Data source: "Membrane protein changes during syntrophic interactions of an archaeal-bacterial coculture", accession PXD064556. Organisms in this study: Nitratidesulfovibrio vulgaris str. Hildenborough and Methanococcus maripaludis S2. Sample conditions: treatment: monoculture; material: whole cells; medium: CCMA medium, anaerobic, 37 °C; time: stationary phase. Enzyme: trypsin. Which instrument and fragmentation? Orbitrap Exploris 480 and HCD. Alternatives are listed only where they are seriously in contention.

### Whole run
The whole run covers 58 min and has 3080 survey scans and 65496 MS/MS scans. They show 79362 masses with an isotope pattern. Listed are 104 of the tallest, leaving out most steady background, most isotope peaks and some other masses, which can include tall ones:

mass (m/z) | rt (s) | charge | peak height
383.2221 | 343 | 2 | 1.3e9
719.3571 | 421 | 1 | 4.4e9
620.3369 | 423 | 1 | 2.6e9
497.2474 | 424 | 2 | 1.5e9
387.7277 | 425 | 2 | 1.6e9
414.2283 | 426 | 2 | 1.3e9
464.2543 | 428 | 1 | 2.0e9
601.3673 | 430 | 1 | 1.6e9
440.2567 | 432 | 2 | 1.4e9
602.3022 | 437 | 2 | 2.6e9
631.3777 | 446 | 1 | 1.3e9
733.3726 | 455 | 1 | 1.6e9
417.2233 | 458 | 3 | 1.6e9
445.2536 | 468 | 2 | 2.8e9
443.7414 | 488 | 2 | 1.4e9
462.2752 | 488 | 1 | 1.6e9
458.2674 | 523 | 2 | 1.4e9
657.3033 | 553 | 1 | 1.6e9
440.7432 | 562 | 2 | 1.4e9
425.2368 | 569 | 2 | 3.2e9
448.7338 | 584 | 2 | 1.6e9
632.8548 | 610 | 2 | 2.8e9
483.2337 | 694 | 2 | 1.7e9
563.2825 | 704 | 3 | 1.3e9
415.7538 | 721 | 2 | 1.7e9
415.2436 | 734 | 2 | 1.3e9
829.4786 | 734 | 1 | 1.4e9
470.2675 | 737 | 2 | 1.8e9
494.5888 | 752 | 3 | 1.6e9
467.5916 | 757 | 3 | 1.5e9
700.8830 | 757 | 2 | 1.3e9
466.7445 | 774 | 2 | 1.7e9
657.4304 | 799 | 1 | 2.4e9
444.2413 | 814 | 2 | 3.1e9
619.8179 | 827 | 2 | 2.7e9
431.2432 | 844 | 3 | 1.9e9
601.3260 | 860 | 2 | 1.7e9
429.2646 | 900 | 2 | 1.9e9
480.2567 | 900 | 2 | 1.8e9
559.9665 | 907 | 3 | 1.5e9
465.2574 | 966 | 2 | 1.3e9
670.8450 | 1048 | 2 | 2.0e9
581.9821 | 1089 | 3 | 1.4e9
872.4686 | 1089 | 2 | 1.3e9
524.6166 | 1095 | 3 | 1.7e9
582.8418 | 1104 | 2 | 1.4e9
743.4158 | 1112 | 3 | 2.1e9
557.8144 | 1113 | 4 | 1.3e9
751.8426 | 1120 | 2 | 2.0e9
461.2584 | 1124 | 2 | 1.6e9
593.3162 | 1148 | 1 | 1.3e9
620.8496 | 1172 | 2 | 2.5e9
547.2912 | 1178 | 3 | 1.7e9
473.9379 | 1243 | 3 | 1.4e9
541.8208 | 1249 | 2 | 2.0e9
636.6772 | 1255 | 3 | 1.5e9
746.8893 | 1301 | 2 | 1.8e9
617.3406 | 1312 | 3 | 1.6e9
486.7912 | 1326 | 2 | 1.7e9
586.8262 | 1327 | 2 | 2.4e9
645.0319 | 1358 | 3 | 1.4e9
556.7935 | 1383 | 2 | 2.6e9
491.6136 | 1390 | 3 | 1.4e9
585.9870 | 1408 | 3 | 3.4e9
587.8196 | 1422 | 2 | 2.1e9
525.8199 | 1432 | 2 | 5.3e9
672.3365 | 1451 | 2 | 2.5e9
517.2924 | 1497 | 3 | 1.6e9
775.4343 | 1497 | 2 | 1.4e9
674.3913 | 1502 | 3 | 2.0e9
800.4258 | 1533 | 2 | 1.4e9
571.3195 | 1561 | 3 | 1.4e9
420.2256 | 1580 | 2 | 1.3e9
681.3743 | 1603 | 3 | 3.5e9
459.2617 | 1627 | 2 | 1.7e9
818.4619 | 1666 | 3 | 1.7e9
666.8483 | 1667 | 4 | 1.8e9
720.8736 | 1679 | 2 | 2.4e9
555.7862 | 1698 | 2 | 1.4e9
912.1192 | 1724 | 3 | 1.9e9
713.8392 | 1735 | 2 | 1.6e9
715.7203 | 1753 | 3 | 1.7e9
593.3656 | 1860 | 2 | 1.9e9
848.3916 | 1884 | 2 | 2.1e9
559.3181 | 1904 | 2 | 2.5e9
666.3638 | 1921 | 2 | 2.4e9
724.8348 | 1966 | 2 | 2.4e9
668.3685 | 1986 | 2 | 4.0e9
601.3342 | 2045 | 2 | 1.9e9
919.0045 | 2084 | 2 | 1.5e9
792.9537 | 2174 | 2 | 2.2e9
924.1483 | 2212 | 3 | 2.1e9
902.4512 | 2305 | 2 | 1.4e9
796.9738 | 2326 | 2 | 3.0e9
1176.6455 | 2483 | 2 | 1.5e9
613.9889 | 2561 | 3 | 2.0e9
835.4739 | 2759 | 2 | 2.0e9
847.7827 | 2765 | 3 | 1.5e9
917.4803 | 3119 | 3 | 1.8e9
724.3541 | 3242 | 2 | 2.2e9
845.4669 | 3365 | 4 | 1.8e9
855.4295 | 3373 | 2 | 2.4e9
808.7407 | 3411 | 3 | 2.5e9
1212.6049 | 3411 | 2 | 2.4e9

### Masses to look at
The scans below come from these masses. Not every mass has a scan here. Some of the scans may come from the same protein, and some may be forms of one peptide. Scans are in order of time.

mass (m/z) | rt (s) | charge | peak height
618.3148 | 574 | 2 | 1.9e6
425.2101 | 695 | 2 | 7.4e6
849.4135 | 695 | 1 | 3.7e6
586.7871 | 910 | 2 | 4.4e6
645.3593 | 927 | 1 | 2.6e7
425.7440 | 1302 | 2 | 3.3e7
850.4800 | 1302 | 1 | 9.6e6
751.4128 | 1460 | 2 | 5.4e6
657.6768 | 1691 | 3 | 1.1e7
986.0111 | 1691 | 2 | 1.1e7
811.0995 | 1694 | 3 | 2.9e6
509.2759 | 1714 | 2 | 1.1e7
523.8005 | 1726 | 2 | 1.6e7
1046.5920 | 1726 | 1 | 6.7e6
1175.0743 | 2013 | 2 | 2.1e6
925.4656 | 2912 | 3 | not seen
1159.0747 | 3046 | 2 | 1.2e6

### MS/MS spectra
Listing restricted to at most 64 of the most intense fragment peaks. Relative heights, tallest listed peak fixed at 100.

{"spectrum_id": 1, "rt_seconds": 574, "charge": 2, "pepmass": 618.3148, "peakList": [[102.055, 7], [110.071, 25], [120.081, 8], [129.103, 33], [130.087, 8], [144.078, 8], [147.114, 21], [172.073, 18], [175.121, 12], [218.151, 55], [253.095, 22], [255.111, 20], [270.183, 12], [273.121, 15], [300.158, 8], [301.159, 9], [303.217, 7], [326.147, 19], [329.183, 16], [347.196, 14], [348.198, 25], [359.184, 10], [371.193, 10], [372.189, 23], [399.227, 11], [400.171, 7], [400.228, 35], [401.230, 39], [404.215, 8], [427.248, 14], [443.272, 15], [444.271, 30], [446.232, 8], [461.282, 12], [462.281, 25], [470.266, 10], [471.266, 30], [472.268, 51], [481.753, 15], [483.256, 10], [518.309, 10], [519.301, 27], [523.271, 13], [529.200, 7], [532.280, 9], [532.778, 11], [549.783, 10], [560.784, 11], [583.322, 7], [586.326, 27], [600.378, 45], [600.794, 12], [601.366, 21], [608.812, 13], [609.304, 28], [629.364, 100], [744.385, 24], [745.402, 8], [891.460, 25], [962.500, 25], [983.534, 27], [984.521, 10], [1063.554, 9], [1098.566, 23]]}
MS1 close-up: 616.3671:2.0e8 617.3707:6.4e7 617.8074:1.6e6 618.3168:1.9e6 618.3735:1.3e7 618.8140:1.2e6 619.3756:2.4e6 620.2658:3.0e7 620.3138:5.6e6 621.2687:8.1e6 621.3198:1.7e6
Fragment ions:
147.114 y1 +K
404.215 y3 +QE
629.364 y5 +PK
744.385 y6 +D
891.460 y7 +F
446.232 y7^2+
962.500 y8 +A
481.753 y8^2+
1063.554 y9 +T
532.280 y9^2+
560.784 y10^2+ +G
172.073 b2 +NG
273.121 b3 +T
129.103 y1-18
130.087 y1-17
523.271 y9-18^2+
255.111 b3-18
326.147 b4-18
144.078 a2
608.812 parent-18^2+
609.304 parent-17^2+
483.256 int(PKQE)
102.055 immonium E
120.081 immonium F
532.778 y9^2+ isotope
Putative peptide: NGTAFDPKQEK picked at isotope +1, probability 99%
Source protein: Phosphoglucosamine mutase (glmM, Q6LYB4)

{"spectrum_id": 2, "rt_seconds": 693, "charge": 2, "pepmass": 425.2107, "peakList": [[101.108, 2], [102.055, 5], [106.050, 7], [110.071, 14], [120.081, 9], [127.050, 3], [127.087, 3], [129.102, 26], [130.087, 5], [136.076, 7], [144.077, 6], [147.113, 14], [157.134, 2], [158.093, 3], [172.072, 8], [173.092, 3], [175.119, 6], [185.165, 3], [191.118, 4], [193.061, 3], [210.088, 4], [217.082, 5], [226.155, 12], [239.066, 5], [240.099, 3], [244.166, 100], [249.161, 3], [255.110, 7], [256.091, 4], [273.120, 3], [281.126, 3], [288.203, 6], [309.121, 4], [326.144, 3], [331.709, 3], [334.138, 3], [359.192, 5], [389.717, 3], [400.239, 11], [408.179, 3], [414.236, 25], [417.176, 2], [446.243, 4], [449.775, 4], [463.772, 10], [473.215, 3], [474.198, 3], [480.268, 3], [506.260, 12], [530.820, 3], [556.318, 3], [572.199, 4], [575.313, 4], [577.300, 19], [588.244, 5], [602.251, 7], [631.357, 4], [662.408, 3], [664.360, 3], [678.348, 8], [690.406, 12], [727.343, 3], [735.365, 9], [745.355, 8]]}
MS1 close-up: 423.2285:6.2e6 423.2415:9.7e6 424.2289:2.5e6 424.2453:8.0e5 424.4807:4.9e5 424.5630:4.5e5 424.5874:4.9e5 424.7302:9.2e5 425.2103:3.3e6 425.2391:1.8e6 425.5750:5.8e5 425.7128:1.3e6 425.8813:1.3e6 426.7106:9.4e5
Fragment ions:
147.113 y1 +K
244.166 y2 +P
359.192 y3 +D
506.260 y4 +F
577.300 y5 +A
678.348 y6 +T
735.365 y7 +G
172.072 b2 +NG
273.120 b3 +T
129.102 y1-18
130.087 y1-17
226.155 y2-18
255.110 b3-18
256.091 b3-17
326.144 b4-18
473.215 b5-18
474.198 b5-17
588.244 b6-18
144.077 a2
173.092 int(TA)
334.138 int(AFD)
101.108 immonium K
120.081 immonium F
Putative peptide: NGTAFDPK, probability 99%
Source protein: Phosphoglucosamine mutase (glmM, Q6LYB4)

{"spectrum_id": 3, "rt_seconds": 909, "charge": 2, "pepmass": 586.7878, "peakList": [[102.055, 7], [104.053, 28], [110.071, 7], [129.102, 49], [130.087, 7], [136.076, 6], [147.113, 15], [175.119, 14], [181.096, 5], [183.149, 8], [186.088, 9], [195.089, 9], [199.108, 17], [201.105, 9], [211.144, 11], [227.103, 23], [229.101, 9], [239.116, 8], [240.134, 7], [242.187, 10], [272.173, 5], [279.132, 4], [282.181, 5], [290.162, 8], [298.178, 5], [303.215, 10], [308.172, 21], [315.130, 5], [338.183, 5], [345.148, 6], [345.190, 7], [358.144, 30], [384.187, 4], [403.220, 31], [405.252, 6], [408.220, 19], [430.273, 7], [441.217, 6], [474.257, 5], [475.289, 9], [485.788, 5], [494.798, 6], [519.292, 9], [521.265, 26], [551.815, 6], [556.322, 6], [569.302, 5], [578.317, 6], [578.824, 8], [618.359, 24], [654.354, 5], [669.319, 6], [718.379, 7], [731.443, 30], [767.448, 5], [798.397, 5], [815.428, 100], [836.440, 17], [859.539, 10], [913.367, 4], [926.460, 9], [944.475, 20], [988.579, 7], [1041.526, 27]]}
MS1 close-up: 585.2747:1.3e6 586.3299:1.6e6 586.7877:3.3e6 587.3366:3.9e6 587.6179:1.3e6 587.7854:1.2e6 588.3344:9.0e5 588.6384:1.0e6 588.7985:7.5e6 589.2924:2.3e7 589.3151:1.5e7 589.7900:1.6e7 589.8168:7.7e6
Fragment ions:
147.113 y1 +K
475.289 y4 +TNL
718.379 y6 +NE
815.428 y7 +P
408.220 y7^2+
944.475 y8 +E
1041.526 y9 +P
521.265 y9^2+
229.101 b2 +MP
358.144 b3 +E
913.367 b8
129.102 y1-18
130.087 y1-17
242.187 y2-18
798.397 y7-17
926.460 y8-18
201.105 a2
199.108 int(PE-28)
227.103 int(PE)
669.319 int(PNETNL)
102.055 immonium E
104.053 immonium M
Putative peptide: MPEPNETNLK, probability 99%
Source protein: Phosphoglucosamine mutase (glmM, Q6LYB4)

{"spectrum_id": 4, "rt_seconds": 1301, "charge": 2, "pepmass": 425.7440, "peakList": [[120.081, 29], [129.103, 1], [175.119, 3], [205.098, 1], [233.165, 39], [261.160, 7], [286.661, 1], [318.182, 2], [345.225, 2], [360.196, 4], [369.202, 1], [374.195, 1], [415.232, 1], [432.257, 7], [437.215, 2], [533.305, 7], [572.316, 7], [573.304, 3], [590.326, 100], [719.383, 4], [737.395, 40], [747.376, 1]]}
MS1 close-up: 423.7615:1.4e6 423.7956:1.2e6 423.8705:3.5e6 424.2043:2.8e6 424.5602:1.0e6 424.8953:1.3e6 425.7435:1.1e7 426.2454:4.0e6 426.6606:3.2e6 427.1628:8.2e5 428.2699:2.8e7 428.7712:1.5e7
Fragment ions:
175.119 y1 +R
345.225 y3 +GI
432.257 y4 +S
533.305 y5 +T
590.326 y6 +G
737.395 y7 +F
369.202 y7^2+
261.160 b2 +LF
318.182 b3 +G
415.232 y4-17
572.316 y6-18
573.304 y6-17
286.661 y6-18^2+
719.383 y7-18
360.196 y7-18^2+
233.165 a2
205.098 int(FG)
120.081 immonium F
Putative peptide: LFGTSGIR, probability 99%
Source protein: Phosphoglucosamine mutase (glmM, Q6LYB4)

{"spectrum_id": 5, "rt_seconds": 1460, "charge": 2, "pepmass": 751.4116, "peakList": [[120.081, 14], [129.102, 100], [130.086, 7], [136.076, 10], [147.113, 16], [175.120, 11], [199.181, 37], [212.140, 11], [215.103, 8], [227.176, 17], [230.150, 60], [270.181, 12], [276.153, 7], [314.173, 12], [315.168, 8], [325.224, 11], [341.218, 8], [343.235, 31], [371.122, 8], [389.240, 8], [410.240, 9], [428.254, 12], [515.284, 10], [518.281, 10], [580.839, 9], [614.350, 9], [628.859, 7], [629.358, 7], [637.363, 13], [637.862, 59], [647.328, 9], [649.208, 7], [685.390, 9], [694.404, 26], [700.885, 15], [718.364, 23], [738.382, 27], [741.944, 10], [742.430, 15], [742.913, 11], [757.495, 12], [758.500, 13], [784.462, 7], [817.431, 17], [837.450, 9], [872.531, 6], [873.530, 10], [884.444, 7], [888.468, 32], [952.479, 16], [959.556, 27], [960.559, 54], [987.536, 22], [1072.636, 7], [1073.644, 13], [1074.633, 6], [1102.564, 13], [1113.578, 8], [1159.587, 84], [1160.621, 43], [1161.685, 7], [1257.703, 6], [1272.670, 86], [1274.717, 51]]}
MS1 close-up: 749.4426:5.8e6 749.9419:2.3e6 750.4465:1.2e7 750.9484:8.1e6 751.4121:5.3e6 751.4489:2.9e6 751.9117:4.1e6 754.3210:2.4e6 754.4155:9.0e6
Fragment ions:
147.113 y1 +K
276.153 y2 +E
389.240 y3 +L
518.281 y4 +E
647.328 y5 +E
718.364 y6 +A
817.431 y7 +V
888.468 y8 +A
987.536 y9 +V
1102.564 y10 +D
1159.587 y11 +G
1272.670 y12 +I
700.885 y13^2+ +K
230.150 b2 +TK
343.235 b3 +I
515.284 b5 +GD
614.350 b6 +V
685.390 b7 +A
784.462 b8 +V
428.254 b9^2+ +A
1113.578 b11 +EE
129.102 y1-18
130.086 y1-17
212.140 b2-18
325.224 b3-18
215.103 int(DV)
270.181 int(VAV)
Putative peptide: TKIGDVAVAEELEK, probability 99%
Source protein: Phosphoglucosamine mutase (glmM, Q6LYB4)
Likely interfering peptide: IINSLSDKEVILR/2 at m/z 750.45, with y1 175.120, b2 227.176, b3 341.218, y6 757.495, y8 959.556, y9 1072.636

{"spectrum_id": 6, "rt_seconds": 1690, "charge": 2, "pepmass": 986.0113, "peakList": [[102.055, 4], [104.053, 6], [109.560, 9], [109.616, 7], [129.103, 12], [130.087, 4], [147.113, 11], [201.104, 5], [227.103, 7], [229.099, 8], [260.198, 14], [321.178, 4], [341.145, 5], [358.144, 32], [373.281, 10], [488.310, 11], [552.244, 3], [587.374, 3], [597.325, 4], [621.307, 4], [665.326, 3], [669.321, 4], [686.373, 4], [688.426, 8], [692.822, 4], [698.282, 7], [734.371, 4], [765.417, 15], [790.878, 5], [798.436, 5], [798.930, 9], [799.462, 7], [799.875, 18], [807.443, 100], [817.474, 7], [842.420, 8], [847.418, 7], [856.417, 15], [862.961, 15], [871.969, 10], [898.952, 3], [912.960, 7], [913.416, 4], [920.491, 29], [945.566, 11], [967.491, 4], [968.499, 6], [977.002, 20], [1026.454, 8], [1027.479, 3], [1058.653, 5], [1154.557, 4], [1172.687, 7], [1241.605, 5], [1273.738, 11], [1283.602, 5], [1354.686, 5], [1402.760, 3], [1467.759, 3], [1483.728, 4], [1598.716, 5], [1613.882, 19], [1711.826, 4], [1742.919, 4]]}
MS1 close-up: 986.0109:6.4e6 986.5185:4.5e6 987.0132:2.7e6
Relative to scan 3, the neutral mass is about 798.45 Da heavier. The peaks in common include scan 3's b2, b3 and y1. Shifted by that mass, divided by the ion's charge: scan 3's b8 to 1711.826 (b15 here), y4 to 1273.738 (y11 here), y7 to 1613.882 (y14 here), y7^2+ to 807.443 (y14^2+ here), y8 to 1742.919 (y15 here).
Fragment ions:
147.113 y1 +K
260.198 y2 +I
373.281 y3 +I
488.310 y4 +D
587.374 y5 +V
688.426 y6 +T
817.474 y7 +E
945.566 y8 +K
1058.653 y9 +L
1172.687 y10 +N
1273.738 y11 +T
1613.882 y14 +PNE
807.443 y14^2+
1742.919 y15 +E
871.969 y15^2+
920.491 y16^2+ +P
229.099 b2 +MP
358.144 b3 +E
698.282 b6 +PNE
1026.454 b9 +TNL
1154.557 b10 +K
1283.602 b11 +E
692.822 b12^2+ +T
1483.728 b13 +V
799.875 b14^2+ +D
1711.826 b15 +I
856.417 b15^2+
912.960 b16^2+ +I
129.103 y1-18
130.087 y1-17
799.462 y7-18
798.436 y14-18^2+
798.930 y14-17^2+
862.961 y15-18^2+
790.878 b14-18^2+
847.418 b15-18^2+
201.104 a2
977.002 parent-18^2+
227.103 int(PE)
341.145 int(EPN)
669.321 int(PNETNL)
102.055 immonium E
104.053 immonium M
Putative peptide: MPEPNETNLKETVDIIK, probability 99%
Source protein: Phosphoglucosamine mutase (glmM, Q6LYB4)

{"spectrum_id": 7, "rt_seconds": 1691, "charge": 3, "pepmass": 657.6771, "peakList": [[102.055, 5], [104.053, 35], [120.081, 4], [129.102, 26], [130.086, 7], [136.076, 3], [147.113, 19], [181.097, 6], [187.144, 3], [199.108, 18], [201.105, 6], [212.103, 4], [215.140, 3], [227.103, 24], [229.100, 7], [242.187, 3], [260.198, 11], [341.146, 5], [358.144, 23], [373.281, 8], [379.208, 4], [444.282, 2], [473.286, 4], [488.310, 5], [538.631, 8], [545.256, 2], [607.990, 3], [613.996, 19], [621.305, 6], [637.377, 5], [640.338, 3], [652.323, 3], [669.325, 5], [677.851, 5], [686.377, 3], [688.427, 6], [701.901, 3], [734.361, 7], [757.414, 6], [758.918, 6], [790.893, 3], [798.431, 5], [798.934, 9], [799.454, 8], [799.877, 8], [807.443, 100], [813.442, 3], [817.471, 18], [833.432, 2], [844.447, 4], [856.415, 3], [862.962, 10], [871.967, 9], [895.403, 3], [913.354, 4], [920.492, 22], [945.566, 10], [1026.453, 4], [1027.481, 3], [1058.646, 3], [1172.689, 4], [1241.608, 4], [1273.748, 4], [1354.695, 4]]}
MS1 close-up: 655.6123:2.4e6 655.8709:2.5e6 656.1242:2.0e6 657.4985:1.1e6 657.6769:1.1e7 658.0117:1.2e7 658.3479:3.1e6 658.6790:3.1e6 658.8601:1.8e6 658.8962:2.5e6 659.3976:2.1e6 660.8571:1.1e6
Same neutral mass as scan 6, at another charge and at about the same time. The peaks in common include scan 6's y7, y8, y9, y10, y11, y14^2+, y15^2+ and y16^2+.
Fragment ions:
147.113 y1 +K
260.198 y2 +I
373.281 y3 +I
187.144 y3^2+
488.310 y4 +D
688.427 y6 +TV
817.471 y7 +E
945.566 y8 +K
473.286 y8^2+
1058.646 y9 +L
1172.689 y10 +N
1273.748 y11 +T
637.377 y11^2+
701.901 y12^2+ +E
758.918 y13^2+ +N
807.443 y14^2+ +P
538.631 y14^3+
871.967 y15^2+ +E
920.492 y16^2+ +P
613.996 y16^3+
229.100 b2 +MP
358.144 b3 +E
1026.453 b9
799.877 b14^2+
856.415 b15^2+ +I
129.102 y1-18
130.086 y1-17
242.187 y2-18
799.454 y7-18
798.431 y14-18^2+
798.934 y14-17^2+
862.962 y15-18^2+
201.105 a2
199.108 int(PE-28)
212.103 int(PN)
227.103 int(PE)
341.146 int(EPN)
669.325 int(PNETNL)
102.055 immonium E
104.053 immonium M
Putative peptide: MPEPNETNLKETVDIIK, probability 99%
Source protein: Phosphoglucosamine mutase (glmM, Q6LYB4)

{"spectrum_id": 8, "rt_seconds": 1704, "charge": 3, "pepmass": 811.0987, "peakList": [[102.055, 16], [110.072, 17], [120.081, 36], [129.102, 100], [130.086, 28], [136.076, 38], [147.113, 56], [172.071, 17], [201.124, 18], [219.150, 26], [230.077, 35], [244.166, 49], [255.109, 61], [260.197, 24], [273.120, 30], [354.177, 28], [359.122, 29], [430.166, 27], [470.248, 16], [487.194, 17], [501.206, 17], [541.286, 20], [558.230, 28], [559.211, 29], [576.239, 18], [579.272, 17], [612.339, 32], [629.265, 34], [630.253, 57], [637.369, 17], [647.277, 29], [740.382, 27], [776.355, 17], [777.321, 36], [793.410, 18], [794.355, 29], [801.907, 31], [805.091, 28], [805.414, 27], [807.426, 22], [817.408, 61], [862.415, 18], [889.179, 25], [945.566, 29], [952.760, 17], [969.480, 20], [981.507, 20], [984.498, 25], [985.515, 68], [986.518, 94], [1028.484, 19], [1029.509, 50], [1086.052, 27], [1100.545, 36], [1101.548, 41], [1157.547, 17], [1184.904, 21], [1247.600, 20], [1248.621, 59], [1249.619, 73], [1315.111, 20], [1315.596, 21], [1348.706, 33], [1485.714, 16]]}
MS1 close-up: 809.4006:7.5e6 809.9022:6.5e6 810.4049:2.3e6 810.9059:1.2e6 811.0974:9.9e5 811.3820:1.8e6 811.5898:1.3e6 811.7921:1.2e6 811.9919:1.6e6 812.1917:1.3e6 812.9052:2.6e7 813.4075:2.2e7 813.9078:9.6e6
Fragment ions:
147.113 y1 +K
260.197 y2 +I
945.566 y8
637.369 y11^2+ +TNL
807.426 y14^2+ +PNE
817.408 b7
1028.484 b9 +PN
1157.547 b10 +E
579.272 b10^2+
1485.714 b13 +TNL
1029.509 b18^2+
1086.052 b19^2+ +I
129.102 y1-18
130.086 y1-17
219.150 a2
805.091 parent-17^3+
102.055 immonium E
120.081 immonium F
Putative peptide: FVGRMPEPNETNLKETVDIIK picked at isotope +1, probability 90%
Source protein: Phosphoglucosamine mutase (glmM, Q6LYB4)

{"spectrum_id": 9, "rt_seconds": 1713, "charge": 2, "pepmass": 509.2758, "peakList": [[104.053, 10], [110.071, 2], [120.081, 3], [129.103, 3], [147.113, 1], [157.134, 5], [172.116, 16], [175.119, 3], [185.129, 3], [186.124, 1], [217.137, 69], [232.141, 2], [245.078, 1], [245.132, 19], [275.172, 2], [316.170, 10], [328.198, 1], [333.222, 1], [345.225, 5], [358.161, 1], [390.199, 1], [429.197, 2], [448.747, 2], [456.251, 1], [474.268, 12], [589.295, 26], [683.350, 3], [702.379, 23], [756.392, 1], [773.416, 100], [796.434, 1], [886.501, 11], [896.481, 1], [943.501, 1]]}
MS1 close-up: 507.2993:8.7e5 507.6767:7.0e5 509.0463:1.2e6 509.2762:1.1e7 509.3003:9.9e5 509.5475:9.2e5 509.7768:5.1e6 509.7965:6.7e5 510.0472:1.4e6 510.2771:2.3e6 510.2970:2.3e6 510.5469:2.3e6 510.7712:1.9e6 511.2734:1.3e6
Fragment ions:
175.119 y1 +R
232.141 y2 +G
345.225 y3 +L
474.268 y4 +E
589.295 y5 +D
702.379 y6 +I
773.416 y7 +A
886.501 y8 +I
245.132 b2 +MI
316.170 b3 +A
328.198 y3-17
756.392 y7-17
217.137 a2
157.134 int(IA-28)
185.129 int(IA)
245.078 int(DE)
358.161 int(IDE)
429.197 int(AIDE)
104.053 immonium M
Putative peptide: MIAIDELGR, probability 99%
Source protein: Phosphoglucosamine mutase (glmM, Q6LYB4)

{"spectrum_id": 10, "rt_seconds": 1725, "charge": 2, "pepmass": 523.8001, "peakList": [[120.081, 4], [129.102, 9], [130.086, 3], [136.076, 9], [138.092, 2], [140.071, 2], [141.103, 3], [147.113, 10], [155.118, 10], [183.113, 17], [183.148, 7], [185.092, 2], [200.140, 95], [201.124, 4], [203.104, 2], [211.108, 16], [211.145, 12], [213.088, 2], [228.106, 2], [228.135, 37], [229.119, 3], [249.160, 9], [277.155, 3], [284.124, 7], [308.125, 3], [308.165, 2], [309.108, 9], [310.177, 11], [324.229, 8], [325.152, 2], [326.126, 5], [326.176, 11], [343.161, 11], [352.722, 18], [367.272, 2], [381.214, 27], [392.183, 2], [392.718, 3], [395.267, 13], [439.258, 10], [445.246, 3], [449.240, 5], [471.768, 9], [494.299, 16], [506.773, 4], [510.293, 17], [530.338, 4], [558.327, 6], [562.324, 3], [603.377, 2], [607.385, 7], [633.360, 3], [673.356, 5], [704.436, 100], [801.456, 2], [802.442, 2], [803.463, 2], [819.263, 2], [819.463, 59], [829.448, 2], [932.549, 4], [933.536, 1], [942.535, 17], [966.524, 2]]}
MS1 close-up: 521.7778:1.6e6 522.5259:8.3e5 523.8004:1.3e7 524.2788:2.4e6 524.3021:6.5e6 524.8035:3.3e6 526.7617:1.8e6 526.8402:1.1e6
Fragment ions:
147.113 y1 +K
310.177 y2 +Y
381.214 y3 +A
494.299 y4 +I
607.385 y5 +L
704.436 y6 +P
352.722 y6^2+
819.463 y7 +D
932.549 y8 +L
228.135 b2 +NL
343.161 b3 +D
129.102 y1-18
130.086 y1-17
801.456 y7-18
802.442 y7-17
211.108 b2-17
325.152 b3-18
200.140 a2
183.148 int(PL-28)
185.092 int(DP-28)
201.124 int(LD-28)
211.145 int(PL)
213.088 int(DP)
229.119 int(LD)
324.229 int(PLI)
395.267 int(PLIA)
439.258 int(LDPL)
558.327 int(PLIAY)
136.076 immonium Y
Putative peptide: NLDPLIAYK, probability 99%
Source protein: Phosphoglucosamine mutase (glmM, Q6LYB4)

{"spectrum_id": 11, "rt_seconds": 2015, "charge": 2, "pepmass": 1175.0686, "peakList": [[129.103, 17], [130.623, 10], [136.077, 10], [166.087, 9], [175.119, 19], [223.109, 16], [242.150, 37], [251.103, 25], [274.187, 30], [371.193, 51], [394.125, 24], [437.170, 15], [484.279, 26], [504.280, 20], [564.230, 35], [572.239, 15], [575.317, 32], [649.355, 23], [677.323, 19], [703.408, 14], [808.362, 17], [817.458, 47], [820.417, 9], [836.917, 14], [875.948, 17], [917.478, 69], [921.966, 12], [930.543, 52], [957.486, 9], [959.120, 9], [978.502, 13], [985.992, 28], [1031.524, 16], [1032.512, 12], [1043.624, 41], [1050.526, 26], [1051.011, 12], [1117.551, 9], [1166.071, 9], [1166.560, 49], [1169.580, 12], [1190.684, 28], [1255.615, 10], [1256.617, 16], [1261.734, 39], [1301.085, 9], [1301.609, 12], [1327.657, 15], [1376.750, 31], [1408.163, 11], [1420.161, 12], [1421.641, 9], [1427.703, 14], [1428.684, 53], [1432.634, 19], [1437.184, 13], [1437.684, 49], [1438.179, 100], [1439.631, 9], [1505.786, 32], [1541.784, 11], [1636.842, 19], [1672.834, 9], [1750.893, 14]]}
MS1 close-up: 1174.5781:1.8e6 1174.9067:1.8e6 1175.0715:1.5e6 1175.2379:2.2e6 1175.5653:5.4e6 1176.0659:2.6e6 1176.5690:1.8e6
Fragment ions:
820.417 y7
917.478 y8 +P
1032.512 y9 +N[Deamidated]
1169.580 y10 +H
1256.617 y11 +S
1327.657 y12 +A
1428.684 y13 +T
1541.784 y14 +I
1672.834 y15 +M
836.917 y15^2+
921.966 y17^2+ +GI
978.502 y18^2+ +L
1117.551 y20^2+ +YD
394.125 b3 +DYD
564.230 b5 +LG
677.323 b6 +I
808.362 b7 +M
1432.634 b13
129.103 y1-18
251.103 a2
1166.071 parent-18^2+
1166.560 parent-17^2+
136.077 immonium Y
Putative peptide: DYDLGIMITASHN[Deamidated]PPEYNGIK, probability 90%
Source protein: Phosphoglucosamine mutase (glmM, Q6LYB4)

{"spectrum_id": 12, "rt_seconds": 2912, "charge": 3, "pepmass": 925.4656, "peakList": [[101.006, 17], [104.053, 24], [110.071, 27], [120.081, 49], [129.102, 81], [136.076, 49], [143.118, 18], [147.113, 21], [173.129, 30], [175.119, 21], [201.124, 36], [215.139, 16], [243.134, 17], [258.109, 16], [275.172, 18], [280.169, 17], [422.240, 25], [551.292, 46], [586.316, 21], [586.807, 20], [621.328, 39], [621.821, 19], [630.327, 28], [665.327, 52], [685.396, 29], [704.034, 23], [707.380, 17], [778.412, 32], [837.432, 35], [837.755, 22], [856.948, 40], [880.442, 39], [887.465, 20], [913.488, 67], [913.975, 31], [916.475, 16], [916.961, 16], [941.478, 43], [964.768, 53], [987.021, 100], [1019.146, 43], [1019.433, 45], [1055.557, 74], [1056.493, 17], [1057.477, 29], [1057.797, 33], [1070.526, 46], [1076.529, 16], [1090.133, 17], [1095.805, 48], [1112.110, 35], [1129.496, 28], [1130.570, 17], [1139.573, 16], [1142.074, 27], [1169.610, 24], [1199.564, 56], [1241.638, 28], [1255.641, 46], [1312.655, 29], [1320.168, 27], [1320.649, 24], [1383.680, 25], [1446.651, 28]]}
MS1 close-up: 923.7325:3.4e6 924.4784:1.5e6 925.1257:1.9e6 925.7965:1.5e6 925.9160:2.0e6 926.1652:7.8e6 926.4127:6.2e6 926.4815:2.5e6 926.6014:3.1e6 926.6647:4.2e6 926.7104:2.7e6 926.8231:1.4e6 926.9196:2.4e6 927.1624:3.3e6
Fragment ions:
147.113 y1 +K
275.172 y3 +GA
422.240 y4 +F
551.292 y5 +E
665.327 y6 +N
778.412 y7 +L
941.478 y8 +Y
1070.526 y9 +E
1199.564 y10 +E
1312.655 y11 +I
1383.680 y12 +A
586.316 b6
685.396 b7 +V
586.807 b12^2+
630.327 b13^2+ +S
916.961 b18^2+
129.102 y1-18
201.124 y2-17
1142.074 y21-18^2+
1241.638 b13-18
621.328 b13-18^2+
621.821 b13-17^2+
104.053 immonium M
120.081 immonium F
136.076 immonium Y
Putative peptide: TGADKIVTTVDASMAIEEYLNEFGAK picked at isotope +1, probability 99%
Source protein: Phosphoglucosamine mutase (glmM, Q6LYB4)

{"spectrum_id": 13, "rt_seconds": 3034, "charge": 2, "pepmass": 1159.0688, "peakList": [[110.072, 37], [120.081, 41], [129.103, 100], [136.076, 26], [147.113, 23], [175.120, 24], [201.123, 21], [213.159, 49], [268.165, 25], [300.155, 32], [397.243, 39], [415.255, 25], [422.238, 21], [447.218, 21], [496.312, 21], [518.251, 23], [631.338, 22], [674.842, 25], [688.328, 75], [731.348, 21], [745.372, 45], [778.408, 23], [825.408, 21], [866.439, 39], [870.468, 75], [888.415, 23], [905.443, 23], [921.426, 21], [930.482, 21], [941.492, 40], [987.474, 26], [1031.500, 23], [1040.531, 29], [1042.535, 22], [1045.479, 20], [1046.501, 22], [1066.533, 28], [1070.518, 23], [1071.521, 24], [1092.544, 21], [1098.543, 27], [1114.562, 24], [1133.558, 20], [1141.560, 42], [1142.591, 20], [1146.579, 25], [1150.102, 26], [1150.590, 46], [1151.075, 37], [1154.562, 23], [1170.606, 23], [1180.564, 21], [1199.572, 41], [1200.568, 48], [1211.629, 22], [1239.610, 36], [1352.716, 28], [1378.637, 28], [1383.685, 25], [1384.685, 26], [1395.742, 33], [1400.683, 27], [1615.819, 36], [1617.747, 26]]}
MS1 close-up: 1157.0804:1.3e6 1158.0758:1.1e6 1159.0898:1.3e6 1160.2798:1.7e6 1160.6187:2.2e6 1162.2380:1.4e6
Fragment ions:
147.113 y1 +K
422.238 y4 +FGA
778.408 y7 +LNE
1070.518 y9 +EY
1199.572 y10 +E
1383.685 y12 +AI
1617.747 y14 +SM[Oxidation]
213.159 b2 +IV
415.255 b4 +TT
129.103 y1-18
201.123 y2-17
397.243 b4-18
496.312 b5-18
941.492 b10-64
987.474 b10-18
120.081 immonium F
136.076 immonium Y
1071.521 y9 isotope
1200.568 y10 isotope
1384.685 y12 isotope
Putative peptide: IVTTVDASM[Oxidation]AIEEYLNEFGAK, probability 90%
Source protein: Phosphoglucosamine mutase (glmM, Q6LYB4)

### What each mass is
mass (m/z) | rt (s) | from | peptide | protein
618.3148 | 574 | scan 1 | NGTAFDPKQEK picked at isotope +1 | glmM
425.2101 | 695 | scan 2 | NGTAFDPK | glmM
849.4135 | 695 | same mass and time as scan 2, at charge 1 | NGTAFDPK | glmM
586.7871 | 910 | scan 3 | MPEPNETNLK | glmM
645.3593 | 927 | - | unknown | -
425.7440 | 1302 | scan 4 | LFGTSGIR | glmM
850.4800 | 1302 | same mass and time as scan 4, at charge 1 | LFGTSGIR | glmM
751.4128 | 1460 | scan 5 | TKIGDVAVAEELEK | glmM
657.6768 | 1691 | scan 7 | MPEPNETNLKETVDIIK | glmM
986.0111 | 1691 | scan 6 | MPEPNETNLKETVDIIK | glmM
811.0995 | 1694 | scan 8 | FVGRMPEPNETNLKETVDIIK picked at isotope +1 | glmM
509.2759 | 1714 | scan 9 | MIAIDELGR | glmM
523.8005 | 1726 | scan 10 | NLDPLIAYK | glmM
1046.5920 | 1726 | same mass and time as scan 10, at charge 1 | NLDPLIAYK | glmM
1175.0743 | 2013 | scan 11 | DYDLGIMITASHN[Deamidated]PPEYNGIK | glmM
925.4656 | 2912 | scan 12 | TGADKIVTTVDASMAIEEYLNEFGAK picked at isotope +1 | glmM
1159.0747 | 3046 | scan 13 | IVTTVDASM[Oxidation]AIEEYLNEFGAK | glmM

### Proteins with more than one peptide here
- Scans 1, 2, 3, 4, 5, 6, 7, 8, 9, 10, 11, 12 and 13: 12 peptides of Phosphoglucosamine mutase (glmM, Q6LYB4). These scans cover residues 3-10, 13-21, 78-98, 103-113, 196-216, 237-245, 264-289 and 293-306 of its 447 residues.